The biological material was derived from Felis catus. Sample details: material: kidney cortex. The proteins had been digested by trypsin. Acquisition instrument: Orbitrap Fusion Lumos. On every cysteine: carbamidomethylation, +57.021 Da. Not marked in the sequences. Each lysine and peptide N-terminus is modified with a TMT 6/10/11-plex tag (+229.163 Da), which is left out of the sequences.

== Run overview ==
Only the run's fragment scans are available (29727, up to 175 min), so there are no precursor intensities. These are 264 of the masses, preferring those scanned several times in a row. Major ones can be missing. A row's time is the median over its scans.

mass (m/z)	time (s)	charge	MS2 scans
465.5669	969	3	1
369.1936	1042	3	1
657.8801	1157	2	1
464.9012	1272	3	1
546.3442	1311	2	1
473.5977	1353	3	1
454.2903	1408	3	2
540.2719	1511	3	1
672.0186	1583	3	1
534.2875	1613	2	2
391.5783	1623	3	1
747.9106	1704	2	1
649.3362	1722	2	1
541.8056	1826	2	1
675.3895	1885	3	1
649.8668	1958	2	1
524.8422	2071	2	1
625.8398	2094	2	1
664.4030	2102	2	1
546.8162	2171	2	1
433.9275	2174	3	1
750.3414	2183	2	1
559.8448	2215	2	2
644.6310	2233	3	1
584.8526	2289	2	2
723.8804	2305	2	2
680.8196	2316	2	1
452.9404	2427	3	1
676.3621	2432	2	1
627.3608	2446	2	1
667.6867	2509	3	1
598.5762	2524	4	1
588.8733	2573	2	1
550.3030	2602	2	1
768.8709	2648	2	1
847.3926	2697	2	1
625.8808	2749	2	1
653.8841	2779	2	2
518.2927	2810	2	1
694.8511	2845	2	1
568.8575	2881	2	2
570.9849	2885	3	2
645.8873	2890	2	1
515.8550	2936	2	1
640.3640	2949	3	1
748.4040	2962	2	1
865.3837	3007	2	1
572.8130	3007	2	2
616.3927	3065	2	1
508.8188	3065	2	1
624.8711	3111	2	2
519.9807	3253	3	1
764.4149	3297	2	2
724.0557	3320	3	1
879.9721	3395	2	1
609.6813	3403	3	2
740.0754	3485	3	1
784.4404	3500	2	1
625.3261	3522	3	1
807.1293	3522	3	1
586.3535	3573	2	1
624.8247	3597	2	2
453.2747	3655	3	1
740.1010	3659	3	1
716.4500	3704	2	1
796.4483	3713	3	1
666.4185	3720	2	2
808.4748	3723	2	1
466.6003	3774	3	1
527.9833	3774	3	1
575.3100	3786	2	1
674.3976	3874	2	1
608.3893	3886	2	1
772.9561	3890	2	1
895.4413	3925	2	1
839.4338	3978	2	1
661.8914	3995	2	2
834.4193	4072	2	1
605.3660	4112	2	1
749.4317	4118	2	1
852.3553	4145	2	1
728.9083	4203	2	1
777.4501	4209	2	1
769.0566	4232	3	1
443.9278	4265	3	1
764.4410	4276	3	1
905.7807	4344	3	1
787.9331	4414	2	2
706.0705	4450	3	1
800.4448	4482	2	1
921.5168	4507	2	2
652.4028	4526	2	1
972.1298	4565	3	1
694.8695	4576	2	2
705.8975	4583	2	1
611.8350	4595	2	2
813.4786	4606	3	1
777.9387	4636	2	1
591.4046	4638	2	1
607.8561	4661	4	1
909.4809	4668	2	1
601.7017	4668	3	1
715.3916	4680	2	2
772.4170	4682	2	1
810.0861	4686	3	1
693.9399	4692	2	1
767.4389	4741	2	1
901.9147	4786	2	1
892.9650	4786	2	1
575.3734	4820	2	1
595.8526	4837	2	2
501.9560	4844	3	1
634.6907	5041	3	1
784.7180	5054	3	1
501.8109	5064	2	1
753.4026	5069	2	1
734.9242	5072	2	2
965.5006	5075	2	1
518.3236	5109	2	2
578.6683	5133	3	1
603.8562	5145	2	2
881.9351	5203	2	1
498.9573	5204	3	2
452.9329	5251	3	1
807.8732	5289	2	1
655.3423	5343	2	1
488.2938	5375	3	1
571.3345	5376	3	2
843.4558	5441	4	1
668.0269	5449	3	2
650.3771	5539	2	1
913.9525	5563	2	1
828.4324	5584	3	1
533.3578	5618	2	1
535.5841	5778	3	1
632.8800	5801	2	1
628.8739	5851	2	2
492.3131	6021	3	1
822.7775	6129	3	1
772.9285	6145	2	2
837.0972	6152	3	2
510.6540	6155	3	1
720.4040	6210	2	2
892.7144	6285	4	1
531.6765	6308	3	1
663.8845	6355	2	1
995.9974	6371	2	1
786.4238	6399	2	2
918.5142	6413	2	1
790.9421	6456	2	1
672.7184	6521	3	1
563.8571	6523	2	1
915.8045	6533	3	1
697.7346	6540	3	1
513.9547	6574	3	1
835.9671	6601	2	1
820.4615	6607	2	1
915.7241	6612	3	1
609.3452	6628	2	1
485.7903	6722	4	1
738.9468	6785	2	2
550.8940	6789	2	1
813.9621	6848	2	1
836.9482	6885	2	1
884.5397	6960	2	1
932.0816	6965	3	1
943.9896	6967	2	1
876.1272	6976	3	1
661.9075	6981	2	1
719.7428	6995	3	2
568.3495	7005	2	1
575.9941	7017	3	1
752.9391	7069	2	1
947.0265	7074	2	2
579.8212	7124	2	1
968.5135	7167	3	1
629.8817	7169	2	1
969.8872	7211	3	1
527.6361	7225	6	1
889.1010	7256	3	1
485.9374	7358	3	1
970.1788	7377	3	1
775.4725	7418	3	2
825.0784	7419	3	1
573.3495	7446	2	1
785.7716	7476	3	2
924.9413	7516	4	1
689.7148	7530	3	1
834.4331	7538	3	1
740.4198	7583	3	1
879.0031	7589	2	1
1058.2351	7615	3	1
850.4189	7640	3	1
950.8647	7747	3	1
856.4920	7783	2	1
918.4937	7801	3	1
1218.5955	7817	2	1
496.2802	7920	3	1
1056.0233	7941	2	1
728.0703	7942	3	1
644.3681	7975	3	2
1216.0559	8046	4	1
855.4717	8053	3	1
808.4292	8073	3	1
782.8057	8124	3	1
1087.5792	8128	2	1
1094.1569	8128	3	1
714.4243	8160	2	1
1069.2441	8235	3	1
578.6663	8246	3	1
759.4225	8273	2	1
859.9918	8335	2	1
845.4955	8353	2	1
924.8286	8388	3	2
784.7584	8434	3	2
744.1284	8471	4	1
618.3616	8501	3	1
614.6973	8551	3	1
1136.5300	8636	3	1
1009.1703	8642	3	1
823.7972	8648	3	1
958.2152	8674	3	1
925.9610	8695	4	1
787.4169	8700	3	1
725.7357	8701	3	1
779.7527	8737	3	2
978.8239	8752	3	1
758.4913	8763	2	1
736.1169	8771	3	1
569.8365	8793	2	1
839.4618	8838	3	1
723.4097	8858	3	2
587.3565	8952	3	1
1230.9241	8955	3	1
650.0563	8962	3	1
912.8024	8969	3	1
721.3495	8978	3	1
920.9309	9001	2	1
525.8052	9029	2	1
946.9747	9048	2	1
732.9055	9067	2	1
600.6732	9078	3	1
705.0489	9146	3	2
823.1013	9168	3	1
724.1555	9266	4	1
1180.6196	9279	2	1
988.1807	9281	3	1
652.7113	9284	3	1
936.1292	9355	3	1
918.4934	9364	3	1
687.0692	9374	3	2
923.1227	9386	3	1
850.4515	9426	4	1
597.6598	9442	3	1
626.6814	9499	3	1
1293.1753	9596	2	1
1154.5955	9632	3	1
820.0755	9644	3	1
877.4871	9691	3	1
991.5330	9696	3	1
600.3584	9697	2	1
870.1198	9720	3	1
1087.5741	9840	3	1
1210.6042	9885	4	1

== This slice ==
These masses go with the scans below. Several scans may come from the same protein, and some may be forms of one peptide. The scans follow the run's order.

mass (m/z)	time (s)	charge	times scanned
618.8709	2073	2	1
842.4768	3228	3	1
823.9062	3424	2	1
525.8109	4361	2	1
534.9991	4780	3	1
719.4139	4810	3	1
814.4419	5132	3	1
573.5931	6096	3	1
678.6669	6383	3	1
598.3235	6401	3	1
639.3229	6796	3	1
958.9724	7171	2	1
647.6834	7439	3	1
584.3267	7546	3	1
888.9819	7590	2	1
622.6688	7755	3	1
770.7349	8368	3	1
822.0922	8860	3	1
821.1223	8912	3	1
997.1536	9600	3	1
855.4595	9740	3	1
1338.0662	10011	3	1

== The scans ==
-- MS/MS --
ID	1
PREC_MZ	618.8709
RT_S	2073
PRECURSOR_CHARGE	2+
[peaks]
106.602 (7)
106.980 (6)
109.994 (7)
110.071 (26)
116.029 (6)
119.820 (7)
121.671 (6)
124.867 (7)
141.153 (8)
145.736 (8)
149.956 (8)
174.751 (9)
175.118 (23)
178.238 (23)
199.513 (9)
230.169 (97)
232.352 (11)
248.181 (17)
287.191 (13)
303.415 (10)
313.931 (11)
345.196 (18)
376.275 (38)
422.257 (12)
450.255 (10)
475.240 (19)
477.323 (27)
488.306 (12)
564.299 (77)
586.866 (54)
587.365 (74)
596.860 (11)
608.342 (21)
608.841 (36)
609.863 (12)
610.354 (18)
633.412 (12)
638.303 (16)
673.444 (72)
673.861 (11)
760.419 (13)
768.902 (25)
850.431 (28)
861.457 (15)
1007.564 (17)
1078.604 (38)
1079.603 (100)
Ion assignments: 230.169 (cleaved tag); 287.191 (b1); 376.275 (y1); 422.257 (a2); 450.255 (b2); 477.323 (y2); 564.299 (b3); 609.863 (precursor-H2O++); 610.354 (precursor-NH3++); 673.444 (y4); 760.419 (b5); 861.457 (b6)
Candidates, best first:
#1 GYNPVTK	0.95

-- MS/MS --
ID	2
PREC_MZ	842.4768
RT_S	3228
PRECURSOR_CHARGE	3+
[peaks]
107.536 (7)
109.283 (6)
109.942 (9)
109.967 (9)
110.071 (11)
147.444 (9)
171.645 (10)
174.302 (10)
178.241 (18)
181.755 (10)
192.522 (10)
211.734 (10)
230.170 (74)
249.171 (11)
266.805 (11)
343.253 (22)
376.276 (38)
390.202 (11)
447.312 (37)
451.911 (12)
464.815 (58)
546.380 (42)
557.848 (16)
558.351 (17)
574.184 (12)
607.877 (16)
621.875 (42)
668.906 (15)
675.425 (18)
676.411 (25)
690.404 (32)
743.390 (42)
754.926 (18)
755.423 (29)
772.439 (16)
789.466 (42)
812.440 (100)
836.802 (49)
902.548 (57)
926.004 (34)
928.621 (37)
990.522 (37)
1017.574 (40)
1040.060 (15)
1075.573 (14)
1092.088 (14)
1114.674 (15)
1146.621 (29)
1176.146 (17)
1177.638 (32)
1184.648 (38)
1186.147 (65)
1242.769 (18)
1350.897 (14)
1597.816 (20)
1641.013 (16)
Ion assignments: 110.071 (Imm-H); 230.170 (cleaved tag); 343.253 (b1); 376.276 (y1); 447.312 (y2); 464.815 (b4++); 546.380 (y3); 557.848 (b6++); 558.351 (b6++ isotope); 621.875 (b7++); 675.425 (y4); 690.404 (b8++); 754.926 (b9++); 755.423 (b9++ isotope); 772.439 (y5-NH3); 789.466 (y5); 812.440 (b10++); 836.802 (precursor-NH3+++); 902.548 (y6); 926.004 (b12++); 928.621 (b4); 990.522 (b13++); 1017.574 (y7); 1040.060 (b14++); 1075.573 (b15++); 1092.088 (y15++); 1146.621 (y8)
Candidates, best first:
#1 IIKDGEQHEDLNEVAK	0.99

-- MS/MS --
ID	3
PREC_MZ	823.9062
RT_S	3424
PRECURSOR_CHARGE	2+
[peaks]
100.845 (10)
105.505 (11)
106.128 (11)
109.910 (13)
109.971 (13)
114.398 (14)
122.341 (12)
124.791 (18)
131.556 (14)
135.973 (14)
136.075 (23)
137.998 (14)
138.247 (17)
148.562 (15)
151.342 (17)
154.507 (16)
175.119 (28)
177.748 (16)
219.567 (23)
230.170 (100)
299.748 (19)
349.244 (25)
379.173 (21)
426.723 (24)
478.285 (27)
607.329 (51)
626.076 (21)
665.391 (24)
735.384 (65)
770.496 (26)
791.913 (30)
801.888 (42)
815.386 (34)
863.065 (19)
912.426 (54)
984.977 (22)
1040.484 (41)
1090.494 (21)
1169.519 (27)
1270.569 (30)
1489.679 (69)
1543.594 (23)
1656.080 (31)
Ion assignments: 136.075 (Imm-Y); 175.119 (y1); 230.170 (cleaved tag); 349.244 (a1); 478.285 (b2); 607.329 (b3); 735.384 (b4); 815.386 (y7); 912.426 (y8); 1040.484 (y9); 1169.519 (y10); 1270.569 (y11)
Candidates, best first:
#1 FTEQPSTMSYAR	0.99

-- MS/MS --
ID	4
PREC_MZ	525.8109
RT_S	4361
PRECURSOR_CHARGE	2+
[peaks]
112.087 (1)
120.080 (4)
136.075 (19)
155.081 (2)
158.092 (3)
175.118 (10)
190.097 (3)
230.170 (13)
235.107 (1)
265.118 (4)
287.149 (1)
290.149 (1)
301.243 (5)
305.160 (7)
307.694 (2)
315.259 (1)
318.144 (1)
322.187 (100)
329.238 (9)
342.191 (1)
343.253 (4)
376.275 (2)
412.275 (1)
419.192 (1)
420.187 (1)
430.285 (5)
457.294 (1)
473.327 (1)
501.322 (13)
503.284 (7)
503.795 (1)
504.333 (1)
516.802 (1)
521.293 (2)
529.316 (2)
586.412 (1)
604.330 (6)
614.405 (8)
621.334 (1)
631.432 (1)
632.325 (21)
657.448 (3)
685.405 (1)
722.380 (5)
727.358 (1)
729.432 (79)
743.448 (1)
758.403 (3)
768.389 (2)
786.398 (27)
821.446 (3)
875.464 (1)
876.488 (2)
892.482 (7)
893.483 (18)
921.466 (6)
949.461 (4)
Ion assignments: 112.087 (Imm-R-NH3); 120.080 (Imm-F); 158.092 (y1-NH3); 175.118 (y1); 230.170 (cleaved tag); 301.243 (a1); 305.160 (y2-NH3); 322.187 (y2); 329.238 (b1); 412.275 (b2-H2O); 420.187 (y3-NH3); 430.285 (b2); 473.327 (a3); 501.322 (b3); 516.802 (precursor-H2O++); 586.412 (a4); 614.405 (b4); 621.334 (y5); 722.380 (y6); 729.432 (b5)
Candidates, best first:
#1 VTAIDFR	0.99

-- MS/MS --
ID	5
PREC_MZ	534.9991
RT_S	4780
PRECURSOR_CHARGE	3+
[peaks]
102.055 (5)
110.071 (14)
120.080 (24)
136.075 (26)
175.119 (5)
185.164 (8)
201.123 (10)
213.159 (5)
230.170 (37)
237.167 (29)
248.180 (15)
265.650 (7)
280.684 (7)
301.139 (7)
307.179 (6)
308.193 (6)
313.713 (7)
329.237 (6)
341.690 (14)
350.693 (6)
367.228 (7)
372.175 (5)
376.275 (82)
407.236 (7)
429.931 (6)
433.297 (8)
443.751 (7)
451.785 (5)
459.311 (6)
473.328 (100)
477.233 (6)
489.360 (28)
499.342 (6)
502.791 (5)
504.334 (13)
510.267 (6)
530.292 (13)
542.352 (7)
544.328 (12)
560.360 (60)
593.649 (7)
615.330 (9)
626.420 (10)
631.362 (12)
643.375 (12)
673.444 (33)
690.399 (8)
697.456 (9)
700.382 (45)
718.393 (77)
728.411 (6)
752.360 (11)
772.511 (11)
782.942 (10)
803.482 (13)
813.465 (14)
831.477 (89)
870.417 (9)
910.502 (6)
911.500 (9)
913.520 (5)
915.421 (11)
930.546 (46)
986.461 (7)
Ion assignments: 185.164 (internal IV-CO); 201.123 (internal SI); 213.159 (internal IV); 230.170 (cleaved tag); 237.167 (y2++); 280.684 (y3++); 329.237 (b1); 376.275 (y1); 473.328 (y2); 542.352 (y3-H2O); 544.328 (b3); 560.360 (y3); 631.362 (b4); 673.444 (y4); 690.399 (a5); 700.382 (b5-H2O); 718.393 (b5); 772.511 (y5); 803.482 (a6); 813.465 (b6-H2O); 831.477 (b6); 913.520 (b7-NH3); 930.546 (b7)
Candidates, best first:
#1 VTNSSIVISPK	0.99

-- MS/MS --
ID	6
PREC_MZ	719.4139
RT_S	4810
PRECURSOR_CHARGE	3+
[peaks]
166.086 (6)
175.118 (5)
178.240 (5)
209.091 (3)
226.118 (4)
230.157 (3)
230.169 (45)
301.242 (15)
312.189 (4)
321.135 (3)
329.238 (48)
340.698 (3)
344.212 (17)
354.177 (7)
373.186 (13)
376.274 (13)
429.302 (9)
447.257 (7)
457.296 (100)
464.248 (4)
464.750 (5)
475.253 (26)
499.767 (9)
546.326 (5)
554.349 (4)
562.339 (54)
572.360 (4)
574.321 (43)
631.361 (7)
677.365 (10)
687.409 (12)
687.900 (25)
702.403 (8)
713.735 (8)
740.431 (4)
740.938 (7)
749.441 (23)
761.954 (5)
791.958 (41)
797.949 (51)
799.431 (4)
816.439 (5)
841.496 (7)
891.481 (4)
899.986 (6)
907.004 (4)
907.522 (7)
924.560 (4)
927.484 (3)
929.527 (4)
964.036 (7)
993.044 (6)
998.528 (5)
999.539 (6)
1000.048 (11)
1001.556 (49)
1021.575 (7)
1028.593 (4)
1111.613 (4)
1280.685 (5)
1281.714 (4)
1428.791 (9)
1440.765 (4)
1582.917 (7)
Ion assignments: 230.169 (cleaved tag); 344.212 (b1); 354.177 (internal PQQ); 376.274 (y1); 447.257 (a2); 475.253 (b2); 546.326 (a3); 562.339 (y3); 574.321 (b3); 713.735 (precursor-NH3+++); 791.958 (y12++); 797.949 (b12++); 799.431 (b5); 841.496 (y13++); 907.004 (y14++); 927.484 (b6); 929.527 (y6-NH3); 998.528 (b7); 999.539 (b7 isotope); 1028.593 (y7-NH3); 1111.613 (b8); 1582.917 (y12)
Candidates, best first:
#1 NMVPQQALVVREGEK	0.98

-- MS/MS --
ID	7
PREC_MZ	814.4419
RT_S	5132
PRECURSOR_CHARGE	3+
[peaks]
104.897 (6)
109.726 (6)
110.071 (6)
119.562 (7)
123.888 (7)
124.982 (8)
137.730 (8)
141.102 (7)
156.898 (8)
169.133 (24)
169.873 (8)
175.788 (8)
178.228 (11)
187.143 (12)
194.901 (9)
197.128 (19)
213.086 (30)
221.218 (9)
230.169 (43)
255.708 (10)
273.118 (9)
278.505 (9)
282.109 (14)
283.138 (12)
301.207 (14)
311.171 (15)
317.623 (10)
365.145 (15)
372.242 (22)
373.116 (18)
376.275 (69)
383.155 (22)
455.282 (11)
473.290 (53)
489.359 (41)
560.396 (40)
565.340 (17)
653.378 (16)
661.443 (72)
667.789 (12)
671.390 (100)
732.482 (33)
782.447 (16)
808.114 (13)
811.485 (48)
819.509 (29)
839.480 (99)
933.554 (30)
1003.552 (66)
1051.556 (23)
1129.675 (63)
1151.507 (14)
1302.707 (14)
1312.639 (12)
Ion assignments: 169.133 (internal PV-CO); 197.128 (internal PV); 213.086 (internal PD); 230.169 (cleaved tag); 273.118 (internal NSA); 301.207 (b1); 311.171 (internal PVN); 372.242 (b2); 373.116 (internal PDC); 376.275 (y1); 455.282 (b3-H2O); 473.290 (b3); 489.359 (y2); 560.396 (y3); 565.340 (y9++); 653.378 (b5-H2O); 661.443 (y4); 671.390 (b5); 732.482 (y5); 811.485 (a7); 819.509 (y6); 839.480 (b7); 933.554 (y7); 1051.556 (b9); 1129.675 (y9); 1312.639 (b11)
Candidates, best first:
#1 AATPTPAPDCTPVNSATALK	0.99

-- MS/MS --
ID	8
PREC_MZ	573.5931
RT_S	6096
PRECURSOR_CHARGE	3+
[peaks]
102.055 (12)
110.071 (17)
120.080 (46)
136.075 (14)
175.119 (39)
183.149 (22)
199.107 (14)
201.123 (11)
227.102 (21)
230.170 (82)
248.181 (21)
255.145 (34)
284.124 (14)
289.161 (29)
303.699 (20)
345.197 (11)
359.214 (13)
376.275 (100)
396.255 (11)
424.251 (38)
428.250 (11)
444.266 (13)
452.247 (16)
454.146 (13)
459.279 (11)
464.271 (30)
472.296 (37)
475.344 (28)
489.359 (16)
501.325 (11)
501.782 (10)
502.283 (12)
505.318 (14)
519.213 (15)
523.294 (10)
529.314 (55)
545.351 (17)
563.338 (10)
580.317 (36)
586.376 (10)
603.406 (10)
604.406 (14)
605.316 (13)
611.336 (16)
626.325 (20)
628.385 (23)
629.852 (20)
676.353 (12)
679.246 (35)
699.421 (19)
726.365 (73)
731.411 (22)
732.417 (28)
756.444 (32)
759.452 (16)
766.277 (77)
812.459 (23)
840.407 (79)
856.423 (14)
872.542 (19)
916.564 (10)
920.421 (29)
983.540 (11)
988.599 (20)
Ion assignments: 120.080 (Imm-F); 175.119 (y1); 230.170 (cleaved tag); 289.161 (y2); 464.271 (b2); 519.213 (y4); 611.336 (b3); 679.246 (y5); 726.365 (b4); 766.277 (y6); 840.407 (b5)
Candidates, best first:
#1 SFFDNISCDDNR	0.99

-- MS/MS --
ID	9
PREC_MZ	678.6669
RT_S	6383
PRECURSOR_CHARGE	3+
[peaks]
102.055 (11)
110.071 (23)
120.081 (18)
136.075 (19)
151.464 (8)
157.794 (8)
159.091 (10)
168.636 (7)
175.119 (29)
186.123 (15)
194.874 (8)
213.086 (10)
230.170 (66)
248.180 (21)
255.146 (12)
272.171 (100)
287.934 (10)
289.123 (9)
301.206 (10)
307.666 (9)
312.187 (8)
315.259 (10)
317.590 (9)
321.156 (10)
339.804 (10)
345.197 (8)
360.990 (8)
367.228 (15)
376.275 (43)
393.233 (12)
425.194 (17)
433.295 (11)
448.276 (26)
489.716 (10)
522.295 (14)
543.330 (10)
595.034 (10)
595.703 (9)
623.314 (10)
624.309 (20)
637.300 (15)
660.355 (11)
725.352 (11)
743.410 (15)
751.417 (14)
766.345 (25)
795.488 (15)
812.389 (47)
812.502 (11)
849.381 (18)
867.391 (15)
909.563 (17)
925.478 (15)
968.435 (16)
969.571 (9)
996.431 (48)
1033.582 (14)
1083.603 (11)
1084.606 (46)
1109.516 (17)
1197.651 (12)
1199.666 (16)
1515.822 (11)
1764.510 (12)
Ion assignments: 102.055 (Imm-E); 136.075 (Imm-Y); 175.119 (y1); 230.170 (cleaved tag); 321.156 (y2-NH3); 345.197 (b1); 624.309 (y5); 637.300 (b3); 725.352 (y6); 766.345 (b4); 812.389 (y7); 849.381 (b5-H2O); 867.391 (b5); 925.478 (y8); 968.435 (a6); 996.431 (b6); 1109.516 (b7)
Candidates, best first:
#1 DYEETELISTTANYR	0.99

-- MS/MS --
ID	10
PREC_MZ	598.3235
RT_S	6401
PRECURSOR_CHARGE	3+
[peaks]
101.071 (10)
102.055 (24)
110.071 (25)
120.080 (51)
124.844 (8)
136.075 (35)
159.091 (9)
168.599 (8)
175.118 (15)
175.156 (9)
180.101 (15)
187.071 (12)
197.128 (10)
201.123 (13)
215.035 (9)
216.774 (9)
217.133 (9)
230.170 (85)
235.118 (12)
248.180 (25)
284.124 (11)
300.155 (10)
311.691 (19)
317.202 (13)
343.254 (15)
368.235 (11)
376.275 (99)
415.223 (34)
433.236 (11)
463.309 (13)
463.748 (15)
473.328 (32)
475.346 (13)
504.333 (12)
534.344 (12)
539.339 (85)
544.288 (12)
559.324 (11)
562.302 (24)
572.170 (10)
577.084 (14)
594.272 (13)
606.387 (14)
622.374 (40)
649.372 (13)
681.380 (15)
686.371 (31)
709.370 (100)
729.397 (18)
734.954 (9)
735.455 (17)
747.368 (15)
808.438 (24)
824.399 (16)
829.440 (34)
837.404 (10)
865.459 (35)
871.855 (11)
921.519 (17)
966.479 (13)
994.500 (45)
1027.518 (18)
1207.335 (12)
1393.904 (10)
Ion assignments: 102.055 (Imm-E); 120.080 (Imm-F); 136.075 (Imm-Y); 230.170 (cleaved tag); 300.155 (internal GEL); 317.202 (b1); 376.275 (y1); 539.339 (y2); 544.288 (b4-H2O); 562.302 (b4); 622.374 (y3-CH4SO); 686.371 (y3); 709.370 (b5); 735.455 (y4-CH4SO); 808.438 (b6); 865.459 (b7); 921.519 (y6-CH4SO); 994.500 (b8)
Candidates, best first:
#1 STGSFVGELM(ox)YK	0.99

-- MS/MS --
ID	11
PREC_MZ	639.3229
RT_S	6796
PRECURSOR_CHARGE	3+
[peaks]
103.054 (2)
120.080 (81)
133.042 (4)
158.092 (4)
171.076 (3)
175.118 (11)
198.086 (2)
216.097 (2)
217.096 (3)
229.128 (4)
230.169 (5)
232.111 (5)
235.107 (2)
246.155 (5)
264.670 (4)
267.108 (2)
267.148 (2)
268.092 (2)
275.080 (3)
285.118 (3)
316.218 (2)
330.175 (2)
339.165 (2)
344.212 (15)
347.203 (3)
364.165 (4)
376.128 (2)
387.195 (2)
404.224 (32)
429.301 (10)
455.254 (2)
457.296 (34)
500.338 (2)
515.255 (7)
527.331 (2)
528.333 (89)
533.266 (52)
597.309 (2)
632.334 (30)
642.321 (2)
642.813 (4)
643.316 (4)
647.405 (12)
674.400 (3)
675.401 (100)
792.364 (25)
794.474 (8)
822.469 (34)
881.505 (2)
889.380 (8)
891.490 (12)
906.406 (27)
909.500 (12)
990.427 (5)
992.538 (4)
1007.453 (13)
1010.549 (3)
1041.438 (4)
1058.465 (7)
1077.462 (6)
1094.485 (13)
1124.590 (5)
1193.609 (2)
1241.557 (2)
Ion assignments: 120.080 (Imm-F); 133.042 (Imm-C(cam)); 158.092 (y1-NH3); 175.118 (y1); 198.086 (internal TN-H2O); 216.097 (internal TN); 217.096 (internal FS-H2O); 229.128 (y2-NH3); 230.169 (cleaved tag); 235.107 (internal FS); 246.155 (y2); 275.080 (internal NC); 316.218 (a1); 330.175 (y3-NH3); 344.212 (b1); 347.203 (y3); 376.128 (internal TNC); 387.195 (y4-NH3); 404.224 (y4); 429.301 (a2); 457.296 (b2); 500.338 (a3); 515.255 (y5-H2O); 528.333 (b3); 533.266 (y5); 632.334 (y6); 647.405 (a4); 675.401 (b4); 792.364 (y7); 794.474 (a5); 822.469 (b5); 881.505 (a6); 889.380 (y8-NH3); 891.490 (b6-H2O); 906.406 (y8); 909.500 (b6); 990.427 (y9-NH3); 992.538 (b7-H2O); 1007.453 (y9); 1010.549 (b7); 1077.462 (y10-NH3); 1094.485 (y10); 1124.590 (b8); 1241.557 (y11)
Candidates, best first:
#1 NIAFFSTNCVEGTAR	0.99

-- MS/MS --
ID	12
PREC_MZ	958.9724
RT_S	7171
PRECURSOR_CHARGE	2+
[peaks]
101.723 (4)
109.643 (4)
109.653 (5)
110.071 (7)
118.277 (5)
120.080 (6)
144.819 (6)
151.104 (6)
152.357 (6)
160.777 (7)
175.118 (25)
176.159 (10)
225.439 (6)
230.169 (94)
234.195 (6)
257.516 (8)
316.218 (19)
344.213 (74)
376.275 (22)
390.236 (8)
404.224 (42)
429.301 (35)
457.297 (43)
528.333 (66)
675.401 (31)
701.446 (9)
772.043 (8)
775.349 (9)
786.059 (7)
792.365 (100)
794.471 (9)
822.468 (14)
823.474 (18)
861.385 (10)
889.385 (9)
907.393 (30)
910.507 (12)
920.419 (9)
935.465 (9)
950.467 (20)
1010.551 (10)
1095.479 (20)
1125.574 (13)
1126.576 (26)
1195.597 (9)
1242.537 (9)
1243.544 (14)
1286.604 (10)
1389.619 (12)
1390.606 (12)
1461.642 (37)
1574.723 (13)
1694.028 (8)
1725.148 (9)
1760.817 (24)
Compared with scan 11, the neutral mass is about 0.98 Da heavier. Shared peaks include scan 11's b2, b3, b4, b5, b7, y1, y4 and y7. Shifted by that mass: scan 11's b8 to 1125.574, y8 to 907.393, y10 to 1095.479, y11 to 1242.537.
Ion assignments: 120.080 (Imm-F); 175.118 (y1); 230.169 (cleaved tag); 316.218 (a1); 344.213 (b1); 404.224 (y4); 429.301 (a2); 457.297 (b2); 528.333 (b3); 675.401 (b4); 792.365 (y7); 794.471 (a5); 822.468 (b5); 889.385 (y8-H2O); 907.393 (y8); 1010.551 (b7); 1095.479 (y10); 1125.574 (b8); 1242.537 (y11); 1243.544 (y11 isotope); 1389.619 (y12)
Candidates, best first:
#1 NIAFFSTN(deam)CVEGTAR	0.99

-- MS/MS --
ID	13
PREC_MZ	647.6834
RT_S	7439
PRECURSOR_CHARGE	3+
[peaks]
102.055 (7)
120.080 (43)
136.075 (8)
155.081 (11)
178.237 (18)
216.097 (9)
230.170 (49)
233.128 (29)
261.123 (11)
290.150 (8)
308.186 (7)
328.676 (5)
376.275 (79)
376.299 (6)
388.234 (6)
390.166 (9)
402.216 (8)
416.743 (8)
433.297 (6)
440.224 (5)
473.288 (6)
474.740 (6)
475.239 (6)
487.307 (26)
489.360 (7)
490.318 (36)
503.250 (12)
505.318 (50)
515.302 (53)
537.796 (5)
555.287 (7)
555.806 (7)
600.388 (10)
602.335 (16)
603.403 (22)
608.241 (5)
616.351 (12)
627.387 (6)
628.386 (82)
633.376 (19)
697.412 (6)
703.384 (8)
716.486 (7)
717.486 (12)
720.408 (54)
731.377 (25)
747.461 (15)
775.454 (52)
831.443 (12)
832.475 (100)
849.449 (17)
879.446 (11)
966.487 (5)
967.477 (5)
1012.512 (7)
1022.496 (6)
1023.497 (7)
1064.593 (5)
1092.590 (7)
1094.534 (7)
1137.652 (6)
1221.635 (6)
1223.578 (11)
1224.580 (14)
Ion assignments: 102.055 (Imm-E); 120.080 (Imm-F); 136.075 (Imm-Y); 155.081 (internal GP); 216.097 (internal SQ); 230.170 (cleaved tag); 233.128 (internal PY-CO); 261.123 (internal PY); 308.186 (y3-H2O++); 376.275 (y1); 390.166 (internal PYE); 402.216 (b2); 487.307 (a3); 505.318 (y2); 515.302 (b3); 555.287 (y7++); 600.388 (a4); 616.351 (y3-NH3); 628.386 (b4); 633.376 (y3); 703.384 (y4-NH3); 720.408 (y4); 747.461 (a5); 775.454 (b5); 831.443 (y5-H2O); 832.475 (b6); 849.449 (y5); 1012.512 (y6); 1064.593 (a8); 1092.590 (b8); 1221.635 (b9)
Candidates, best first:
#1 DGLLFGPYESQEK	0.99

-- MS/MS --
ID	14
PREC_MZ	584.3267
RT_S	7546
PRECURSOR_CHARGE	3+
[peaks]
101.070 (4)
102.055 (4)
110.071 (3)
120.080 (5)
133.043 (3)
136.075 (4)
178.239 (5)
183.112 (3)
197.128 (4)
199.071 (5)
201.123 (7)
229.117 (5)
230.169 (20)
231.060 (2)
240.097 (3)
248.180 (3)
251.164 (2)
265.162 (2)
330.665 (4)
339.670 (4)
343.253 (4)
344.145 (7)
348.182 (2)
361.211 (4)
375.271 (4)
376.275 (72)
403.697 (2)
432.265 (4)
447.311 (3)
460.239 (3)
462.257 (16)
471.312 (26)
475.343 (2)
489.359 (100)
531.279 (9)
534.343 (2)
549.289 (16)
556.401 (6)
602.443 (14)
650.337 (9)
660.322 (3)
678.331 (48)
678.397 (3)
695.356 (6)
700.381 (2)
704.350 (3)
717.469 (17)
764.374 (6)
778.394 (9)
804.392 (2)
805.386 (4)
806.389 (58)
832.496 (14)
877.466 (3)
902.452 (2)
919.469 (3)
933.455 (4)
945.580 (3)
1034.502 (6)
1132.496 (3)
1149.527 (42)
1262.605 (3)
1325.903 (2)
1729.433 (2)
Ion assignments: 101.070 (Imm-Q); 102.055 (Imm-E); 201.123 (internal LD-CO); 229.117 (internal LD); 230.169 (cleaved tag); 231.060 (internal DD); 344.145 (internal LDD); 361.211 (b1); 376.275 (y1); 462.257 (b2); 489.359 (y2); 531.279 (b3-H2O); 549.289 (b3); 602.443 (y3); 650.337 (a4); 660.322 (b4-H2O); 678.331 (b4); 717.469 (y4); 778.394 (a5); 806.389 (b5); 832.496 (y5); 902.452 (b6-NH3); 919.469 (b6); 945.580 (y6); 1034.502 (b7); 1132.496 (b8-NH3); 1149.527 (b8); 1262.605 (b9)
Candidates, best first:
#1 MTSEQLDDILK	0.99

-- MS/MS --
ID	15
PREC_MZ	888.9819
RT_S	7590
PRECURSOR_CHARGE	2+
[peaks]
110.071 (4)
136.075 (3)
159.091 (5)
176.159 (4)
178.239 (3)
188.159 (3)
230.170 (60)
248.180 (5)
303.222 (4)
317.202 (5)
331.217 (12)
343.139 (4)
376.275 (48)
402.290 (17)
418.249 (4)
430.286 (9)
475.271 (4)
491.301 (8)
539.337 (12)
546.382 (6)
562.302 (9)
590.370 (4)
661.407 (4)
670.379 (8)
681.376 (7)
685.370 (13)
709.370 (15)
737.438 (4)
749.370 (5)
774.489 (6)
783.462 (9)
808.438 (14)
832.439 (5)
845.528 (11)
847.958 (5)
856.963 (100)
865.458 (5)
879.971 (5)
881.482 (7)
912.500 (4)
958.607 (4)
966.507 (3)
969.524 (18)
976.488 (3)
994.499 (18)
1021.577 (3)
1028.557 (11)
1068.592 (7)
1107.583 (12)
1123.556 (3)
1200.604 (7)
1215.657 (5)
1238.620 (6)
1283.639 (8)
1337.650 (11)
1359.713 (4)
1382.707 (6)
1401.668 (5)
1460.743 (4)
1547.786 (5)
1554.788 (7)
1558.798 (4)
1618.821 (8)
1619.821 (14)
Compared with scan 10, the neutral mass is about 16.00 Da lighter. The peaks in common include scan 10's b1, b4, b5, b6, b7, b8, y1 and y2. Shifted by that mass: scan 10's y3 to 670.379.
Ion assignments: 136.075 (Imm-Y); 230.170 (cleaved tag); 317.202 (b1); 376.275 (y1); 418.249 (b2); 475.271 (b3); 539.337 (y2); 562.302 (b4); 670.379 (y3); 681.376 (a5); 709.370 (b5); 783.462 (y4); 808.438 (b6); 865.458 (b7); 879.971 (precursor-H2O++); 912.500 (y5); 966.507 (a8); 969.524 (y6); 976.488 (b8-H2O); 994.499 (b8); 1068.592 (y7); 1107.583 (b9); 1215.657 (y8); 1238.620 (b10); 1359.713 (y10)
Candidates, best first:
#1 STGSFVGELMYK	0.99

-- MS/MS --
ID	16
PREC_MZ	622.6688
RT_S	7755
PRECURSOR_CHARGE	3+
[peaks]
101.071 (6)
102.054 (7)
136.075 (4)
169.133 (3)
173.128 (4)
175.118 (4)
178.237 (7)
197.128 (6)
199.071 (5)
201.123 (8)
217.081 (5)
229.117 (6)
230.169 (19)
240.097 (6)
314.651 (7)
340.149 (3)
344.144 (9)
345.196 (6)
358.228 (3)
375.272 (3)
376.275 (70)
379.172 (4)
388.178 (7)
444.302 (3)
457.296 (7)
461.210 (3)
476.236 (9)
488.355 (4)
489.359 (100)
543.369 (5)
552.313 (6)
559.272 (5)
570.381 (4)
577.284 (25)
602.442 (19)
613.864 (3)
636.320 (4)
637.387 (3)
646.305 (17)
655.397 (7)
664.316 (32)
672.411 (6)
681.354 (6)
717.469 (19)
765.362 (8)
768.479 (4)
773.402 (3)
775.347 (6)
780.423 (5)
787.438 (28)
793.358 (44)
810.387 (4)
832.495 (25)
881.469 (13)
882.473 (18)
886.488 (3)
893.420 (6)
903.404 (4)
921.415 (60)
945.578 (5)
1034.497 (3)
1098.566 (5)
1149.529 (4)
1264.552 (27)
Relative to scan 14, the neutral mass is about 115.03 Da heavier. Shared peaks include scan 14's y1, y2, y3, y4, y5 and y6. Shifted by that mass: that scan's b1 to 476.236 (b2 here), b2 to 577.284 (b3 here), b3 to 664.316 (b4 here), b4 to 793.358 (b5 here), b5 to 921.415 (b6 here).
Ion assignments: 101.071 (Imm-Q); 102.054 (Imm-E); 199.071 (internal SE-H2O); 201.123 (internal LD-CO); 217.081 (internal SE); 229.117 (internal LD); 230.169 (cleaved tag); 344.144 (internal LDD); 345.196 (b1); 376.275 (y1); 476.236 (b2); 489.359 (y2); 559.272 (b3-H2O); 577.284 (b3); 602.442 (y3); 636.320 (a4); 646.305 (b4-H2O); 664.316 (b4); 717.469 (y4); 765.362 (a5); 775.347 (b5-H2O); 793.358 (b5); 832.495 (y5); 893.420 (a6); 903.404 (b6-H2O); 921.415 (b6); 945.578 (y6); 1034.497 (b7); 1149.529 (b8); 1264.552 (b9)
Candidates, best first:
#1 DMTSEQLDDILK	0.99

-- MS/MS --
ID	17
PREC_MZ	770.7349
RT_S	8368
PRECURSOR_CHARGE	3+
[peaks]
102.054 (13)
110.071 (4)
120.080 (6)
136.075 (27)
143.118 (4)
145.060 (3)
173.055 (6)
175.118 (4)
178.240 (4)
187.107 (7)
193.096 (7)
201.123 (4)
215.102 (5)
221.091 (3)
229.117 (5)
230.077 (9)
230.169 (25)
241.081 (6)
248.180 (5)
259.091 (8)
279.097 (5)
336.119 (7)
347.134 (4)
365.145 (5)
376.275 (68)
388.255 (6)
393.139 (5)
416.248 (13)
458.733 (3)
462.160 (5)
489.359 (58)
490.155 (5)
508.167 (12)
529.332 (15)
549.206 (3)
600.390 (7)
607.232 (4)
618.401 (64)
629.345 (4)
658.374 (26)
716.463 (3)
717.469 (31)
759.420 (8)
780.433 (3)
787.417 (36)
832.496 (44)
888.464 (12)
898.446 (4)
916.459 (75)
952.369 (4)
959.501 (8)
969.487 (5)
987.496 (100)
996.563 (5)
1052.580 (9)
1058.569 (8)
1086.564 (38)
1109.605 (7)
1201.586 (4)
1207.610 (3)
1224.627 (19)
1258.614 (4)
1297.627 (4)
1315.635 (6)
Ion assignments: 102.054 (Imm-E); 136.075 (Imm-Y); 145.060 (internal N(deam)G-CO); 173.055 (internal N(deam)G); 187.107 (internal VN(deam)-CO); 193.096 (internal GY-CO); 201.123 (internal VE-CO); 215.102 (internal VN(deam)); 221.091 (internal GY); 229.117 (internal VE); 230.077 (internal N(deam)GG); 230.169 (cleaved tag); 241.081 (internal EE-H2O); 259.091 (internal EE); 279.097 (internal YD); 336.119 (internal GYD); 376.275 (y1); 388.255 (a1); 393.139 (internal N(deam)GGY); 416.248 (b1); 489.359 (y2); 529.332 (b2); 600.390 (y3-H2O); 618.401 (y3); 658.374 (b3); 717.469 (y4); 759.420 (a4); 787.417 (b4); 832.496 (y5); 888.464 (a5); 898.446 (b5-H2O); 916.459 (b5); 959.501 (a6); 969.487 (b6-H2O); 987.496 (b6); 1052.580 (y7); 1058.569 (a7); 1086.564 (b7); 1109.605 (y8); 1201.586 (b8); 1207.610 (y9-NH3); 1224.627 (y9); 1258.614 (b9); 1297.627 (b10-H2O); 1315.635 (b10)
Candidates, best first:
#1 WIEEEAVN(deam)GGYDVEIK	0.99

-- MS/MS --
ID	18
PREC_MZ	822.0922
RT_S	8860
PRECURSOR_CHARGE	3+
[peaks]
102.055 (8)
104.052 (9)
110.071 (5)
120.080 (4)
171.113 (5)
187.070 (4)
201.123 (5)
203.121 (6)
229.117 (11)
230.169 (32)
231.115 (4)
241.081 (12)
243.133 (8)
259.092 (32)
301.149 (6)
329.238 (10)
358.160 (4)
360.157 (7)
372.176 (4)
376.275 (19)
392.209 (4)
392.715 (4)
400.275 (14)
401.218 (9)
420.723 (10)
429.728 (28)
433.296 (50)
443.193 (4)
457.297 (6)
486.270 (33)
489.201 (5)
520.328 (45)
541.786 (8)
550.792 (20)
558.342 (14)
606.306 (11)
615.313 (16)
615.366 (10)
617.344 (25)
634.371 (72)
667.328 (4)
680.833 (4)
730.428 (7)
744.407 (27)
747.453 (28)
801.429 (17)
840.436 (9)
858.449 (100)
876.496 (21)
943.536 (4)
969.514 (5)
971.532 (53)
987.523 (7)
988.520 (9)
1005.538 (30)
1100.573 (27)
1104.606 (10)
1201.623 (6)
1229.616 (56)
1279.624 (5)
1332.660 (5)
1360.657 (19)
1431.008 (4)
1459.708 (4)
Ion assignments: 102.055 (Imm-E); 104.052 (Imm-M); 171.113 (internal GL); 187.070 (internal GE); 201.123 (internal VE-CO); 203.121 (internal MV-CO); 229.117 (internal VE); 230.169 (cleaved tag); 231.115 (internal MV); 241.081 (internal EE-H2O); 243.133 (internal LE); 259.092 (internal EE); 329.238 (b1); 358.160 (internal VEE); 360.157 (internal EMV); 372.176 (internal LEE); 376.275 (y1); 400.275 (b2); 433.296 (y2); 457.297 (b3); 489.201 (internal EEMV); 520.328 (y3); 558.342 (b4); 615.366 (b5); 617.344 (y4-NH3); 634.371 (y4); 730.428 (y5-NH3); 744.407 (b6); 747.453 (y5); 801.429 (b7); 840.436 (b8-H2O); 858.449 (b8); 876.496 (y6); 943.536 (a9); 971.532 (b9); 987.523 (y7-H2O); 988.520 (y7-NH3); 1005.538 (y7); 1100.573 (b10); 1104.606 (y8); 1201.623 (a11); 1229.616 (b11); 1332.660 (a12); 1360.657 (b12)
Candidates, best first:
#1 VAGTGEGGLEEMVEELNSGK	0.99

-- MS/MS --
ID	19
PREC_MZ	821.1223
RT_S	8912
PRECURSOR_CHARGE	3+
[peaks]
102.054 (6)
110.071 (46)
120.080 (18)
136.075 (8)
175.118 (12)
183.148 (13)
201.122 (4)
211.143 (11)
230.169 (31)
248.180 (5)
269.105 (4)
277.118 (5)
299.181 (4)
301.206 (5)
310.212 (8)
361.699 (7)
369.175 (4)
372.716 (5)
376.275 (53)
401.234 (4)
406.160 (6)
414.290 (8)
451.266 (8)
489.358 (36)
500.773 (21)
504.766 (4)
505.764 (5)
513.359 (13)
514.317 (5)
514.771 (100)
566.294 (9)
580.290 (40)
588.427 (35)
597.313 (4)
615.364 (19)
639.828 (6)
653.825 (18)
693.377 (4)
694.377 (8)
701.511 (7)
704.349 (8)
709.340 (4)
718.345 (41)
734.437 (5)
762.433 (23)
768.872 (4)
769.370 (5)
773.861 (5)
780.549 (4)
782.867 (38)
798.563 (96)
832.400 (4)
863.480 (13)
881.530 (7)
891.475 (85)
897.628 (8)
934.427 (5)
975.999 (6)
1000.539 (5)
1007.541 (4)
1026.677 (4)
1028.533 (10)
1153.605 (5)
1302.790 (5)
Ion assignments: 102.054 (Imm-E); 110.071 (Imm-H); 120.080 (Imm-F); 183.148 (internal PI-CO); 211.143 (internal PI); 230.169 (cleaved tag); 269.105 (internal HM); 277.118 (internal FE); 310.212 (internal VPI); 376.275 (y1); 401.234 (b2); 406.160 (internal FEE); 489.358 (y2); 505.764 (b7-H2O++); 514.317 (b3); 514.771 (b7++); 580.290 (b8++); 588.427 (y3); 615.364 (b4); 653.825 (b9++); 701.511 (y4); 709.340 (b10-H2O++); 718.345 (b10++); 734.437 (a5); 762.433 (b5); 773.861 (b11-H2O++); 782.867 (b11++); 798.563 (y5); 832.400 (b12++); 863.480 (a6); 891.475 (b6); 897.628 (y6); 1000.539 (a7); 1026.677 (y7); 1028.533 (b7); 1302.790 (y9)
Candidates, best first:
#1 GNITFEHMFEEVPIVIK	0.99

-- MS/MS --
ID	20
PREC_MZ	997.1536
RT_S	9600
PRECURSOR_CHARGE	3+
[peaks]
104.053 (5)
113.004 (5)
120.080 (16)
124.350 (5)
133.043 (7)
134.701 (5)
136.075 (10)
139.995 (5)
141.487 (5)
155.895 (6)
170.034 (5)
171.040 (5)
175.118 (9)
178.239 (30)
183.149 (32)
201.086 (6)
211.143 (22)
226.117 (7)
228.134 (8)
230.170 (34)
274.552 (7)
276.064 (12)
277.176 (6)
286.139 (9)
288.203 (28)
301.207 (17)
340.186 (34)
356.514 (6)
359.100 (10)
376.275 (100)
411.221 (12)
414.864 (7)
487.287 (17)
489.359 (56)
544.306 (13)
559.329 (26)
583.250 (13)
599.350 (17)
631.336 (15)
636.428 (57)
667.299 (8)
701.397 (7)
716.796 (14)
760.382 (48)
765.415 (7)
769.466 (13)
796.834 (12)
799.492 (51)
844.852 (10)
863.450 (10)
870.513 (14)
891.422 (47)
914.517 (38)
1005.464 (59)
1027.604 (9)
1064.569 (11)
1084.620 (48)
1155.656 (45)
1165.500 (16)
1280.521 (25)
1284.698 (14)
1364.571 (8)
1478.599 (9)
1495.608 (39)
Ion assignments: 104.053 (Imm-M); 120.080 (Imm-F); 133.043 (Imm-C(cam)); 136.075 (Imm-Y); 183.149 (internal PL-CO); 201.086 (internal EA); 211.143 (internal PL); 230.170 (cleaved tag); 276.064 (internal CD); 286.139 (internal GLD); 301.207 (b1); 340.186 (internal PLE); 376.275 (y1); 411.221 (internal PLEA); 487.287 (b2); 489.359 (y2); 544.306 (b3); 631.336 (b4); 636.428 (y3); 760.382 (b5); 799.492 (y4); 891.422 (b6); 914.517 (y5); 1005.464 (b7); 1027.604 (y6); 1084.620 (y7); 1155.656 (y8); 1165.500 (b8); 1280.521 (b9); 1284.698 (y9); 1478.599 (b11-NH3); 1495.608 (b11)
Candidates, best first:
#1 AWGSEMNCDTNPLEAGLDYFIK	0.99
Probable second peptide in the scan: ESIPLTFSEDCLYLNIYTPVDLR/3 at m/z 996.51, with 175.118 (y1); 288.203 (y2); 559.329 (b3); 599.350 (y5); 769.466 (b5); 870.513 (b6)

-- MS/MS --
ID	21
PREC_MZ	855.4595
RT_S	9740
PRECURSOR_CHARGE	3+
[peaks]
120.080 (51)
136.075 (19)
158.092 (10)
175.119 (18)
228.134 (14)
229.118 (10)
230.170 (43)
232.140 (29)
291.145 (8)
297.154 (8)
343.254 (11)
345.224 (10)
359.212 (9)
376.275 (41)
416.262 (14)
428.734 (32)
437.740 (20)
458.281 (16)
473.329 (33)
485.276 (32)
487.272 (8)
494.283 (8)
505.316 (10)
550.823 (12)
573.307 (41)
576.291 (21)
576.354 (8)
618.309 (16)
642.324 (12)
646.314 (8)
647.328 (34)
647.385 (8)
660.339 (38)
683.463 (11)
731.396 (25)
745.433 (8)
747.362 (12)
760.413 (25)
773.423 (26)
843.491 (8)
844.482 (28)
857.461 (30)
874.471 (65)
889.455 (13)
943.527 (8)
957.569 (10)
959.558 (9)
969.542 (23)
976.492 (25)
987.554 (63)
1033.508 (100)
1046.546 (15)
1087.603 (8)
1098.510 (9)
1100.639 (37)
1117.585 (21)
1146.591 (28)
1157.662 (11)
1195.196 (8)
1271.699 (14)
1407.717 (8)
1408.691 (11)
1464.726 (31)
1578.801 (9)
Ion assignments: 120.080 (Imm-F); 158.092 (y1-NH3); 175.119 (y1); 228.134 (internal IGG); 230.170 (cleaved tag); 232.140 (y2); 345.224 (y3); 359.212 (b1); 416.262 (y4); 458.281 (b2); 573.307 (b3); 576.291 (y5); 642.324 (b4-H2O); 647.328 (y6); 660.339 (b4); 745.433 (a5); 760.413 (y7); 773.423 (b5); 874.471 (b6); 889.455 (y8); 959.558 (a7); 969.542 (b7-H2O); 976.492 (y9); 987.554 (b7); 1033.508 (y10); 1100.639 (b8); 1146.591 (y11); 1157.662 (b9); 1271.699 (b11); 1464.726 (y15)
Candidates, best first:
#1 EVN(deam)SITIIGGGFLGSELACALGR	0.99

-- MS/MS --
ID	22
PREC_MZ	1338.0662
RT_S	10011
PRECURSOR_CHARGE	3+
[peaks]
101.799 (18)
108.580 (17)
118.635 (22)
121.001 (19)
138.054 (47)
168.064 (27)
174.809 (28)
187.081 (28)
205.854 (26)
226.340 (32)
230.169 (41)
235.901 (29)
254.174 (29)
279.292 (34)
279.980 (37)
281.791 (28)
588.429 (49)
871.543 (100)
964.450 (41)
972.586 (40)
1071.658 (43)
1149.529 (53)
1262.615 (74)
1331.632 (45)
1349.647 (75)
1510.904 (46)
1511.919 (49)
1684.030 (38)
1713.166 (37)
Ion assignments: 230.169 (cleaved tag); 588.429 (y3); 871.543 (y6); 964.450 (b7); 972.586 (y7); 1071.658 (y8); 1149.529 (b9); 1262.615 (b10); 1331.632 (b11-H2O); 1349.647 (b11); 1510.904 (y13); 1511.919 (y13 isotope)
Candidates, best first:
#1 ASFANEDGQISPGSLLLAGAIAGMPAASLVTPADVIK isolated at M+1	0.90

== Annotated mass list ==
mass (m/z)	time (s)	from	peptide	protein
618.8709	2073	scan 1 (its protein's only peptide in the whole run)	GYNPVTK	CPD (rests on one peptide)
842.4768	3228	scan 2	IIKDGEQHEDLNEVAK	AIFM1
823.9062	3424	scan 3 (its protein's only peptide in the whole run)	FTEQPSTMSYAR	SLC25A21 (rests on one peptide)
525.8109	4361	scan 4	VTAIDFR	SLC25A13
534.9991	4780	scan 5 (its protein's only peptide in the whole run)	VTNSSIVISPK	FBXO6 (rests on one peptide)
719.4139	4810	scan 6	NMVPQQALVVREGEK	a variant or close relative of ATP1A1
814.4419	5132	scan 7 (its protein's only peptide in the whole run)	AATPTPAPDCTPVNSATALK	AFAP1L2 (rests on one peptide)
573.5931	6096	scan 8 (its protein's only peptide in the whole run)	SFFDNISCDDNR	LSM14A (rests on one peptide)
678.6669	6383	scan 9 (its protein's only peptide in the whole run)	DYEETELISTTANYR	IK cytokine (A0ABI8AAY7) (rests on one peptide)
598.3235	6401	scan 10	STGSFVGELM(ox)YK	SLC25A13
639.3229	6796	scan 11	NIAFFSTNCVEGTAR	ATP1A1
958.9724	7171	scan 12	NIAFFSTN(deam)CVEGTAR	ATP1A1
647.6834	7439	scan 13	DGLLFGPYESQEK	DMGDH
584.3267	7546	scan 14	MTSEQLDDILK	ATP1A1
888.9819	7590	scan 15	STGSFVGELMYK	SLC25A13
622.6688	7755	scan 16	DMTSEQLDDILK	ATP1A1
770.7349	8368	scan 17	WIEEEAVN(deam)GGYDVEIK	DMGDH
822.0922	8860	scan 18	VAGTGEGGLEEMVEELNSGK	Drebrin like (A0ABI7X5Z9)
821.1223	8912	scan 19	GNITFEHMFEEVPIVIK	EIF3H
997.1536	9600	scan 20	AWGSEMNCDTNPLEAGLDYFIK	DMGDH
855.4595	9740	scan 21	EVN(deam)SITIIGGGFLGSELACALGR	AIFM1
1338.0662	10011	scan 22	ASFANEDGQISPGSLLLAGAIAGMPAASLVTPADVIK isolated at M+1	SLC25A13

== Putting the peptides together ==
- Scans 2 and 21: 2 peptides of Apoptosis inducing factor mitochondria associated 1 (AIFM1, A0ABI7W2A8). These scans cover residues 316-338 and 608-623 of its 630 residues.
- Scans 4, 10, 15 and 22: 3 peptides of EF-hand domain-containing protein (SLC25A13, A0ABI7WB65). These scans cover residues 194-200, 377-388 and 525-561 of its 691 residues.
- Scans 6, 11, 12, 14 and 16: 4 peptides of Sodium/potassium-transporting ATPase subunit alpha (ATP1A1, A0ABI8A2Q4) or of its close relatives.
- Scans 13, 17 and 20: 3 peptides of Dimethylglycine dehydrogenase (DMGDH, A0ABI7YBQ1). These scans cover residues 303-315, 604-619 and 724-745 of its 864 residues.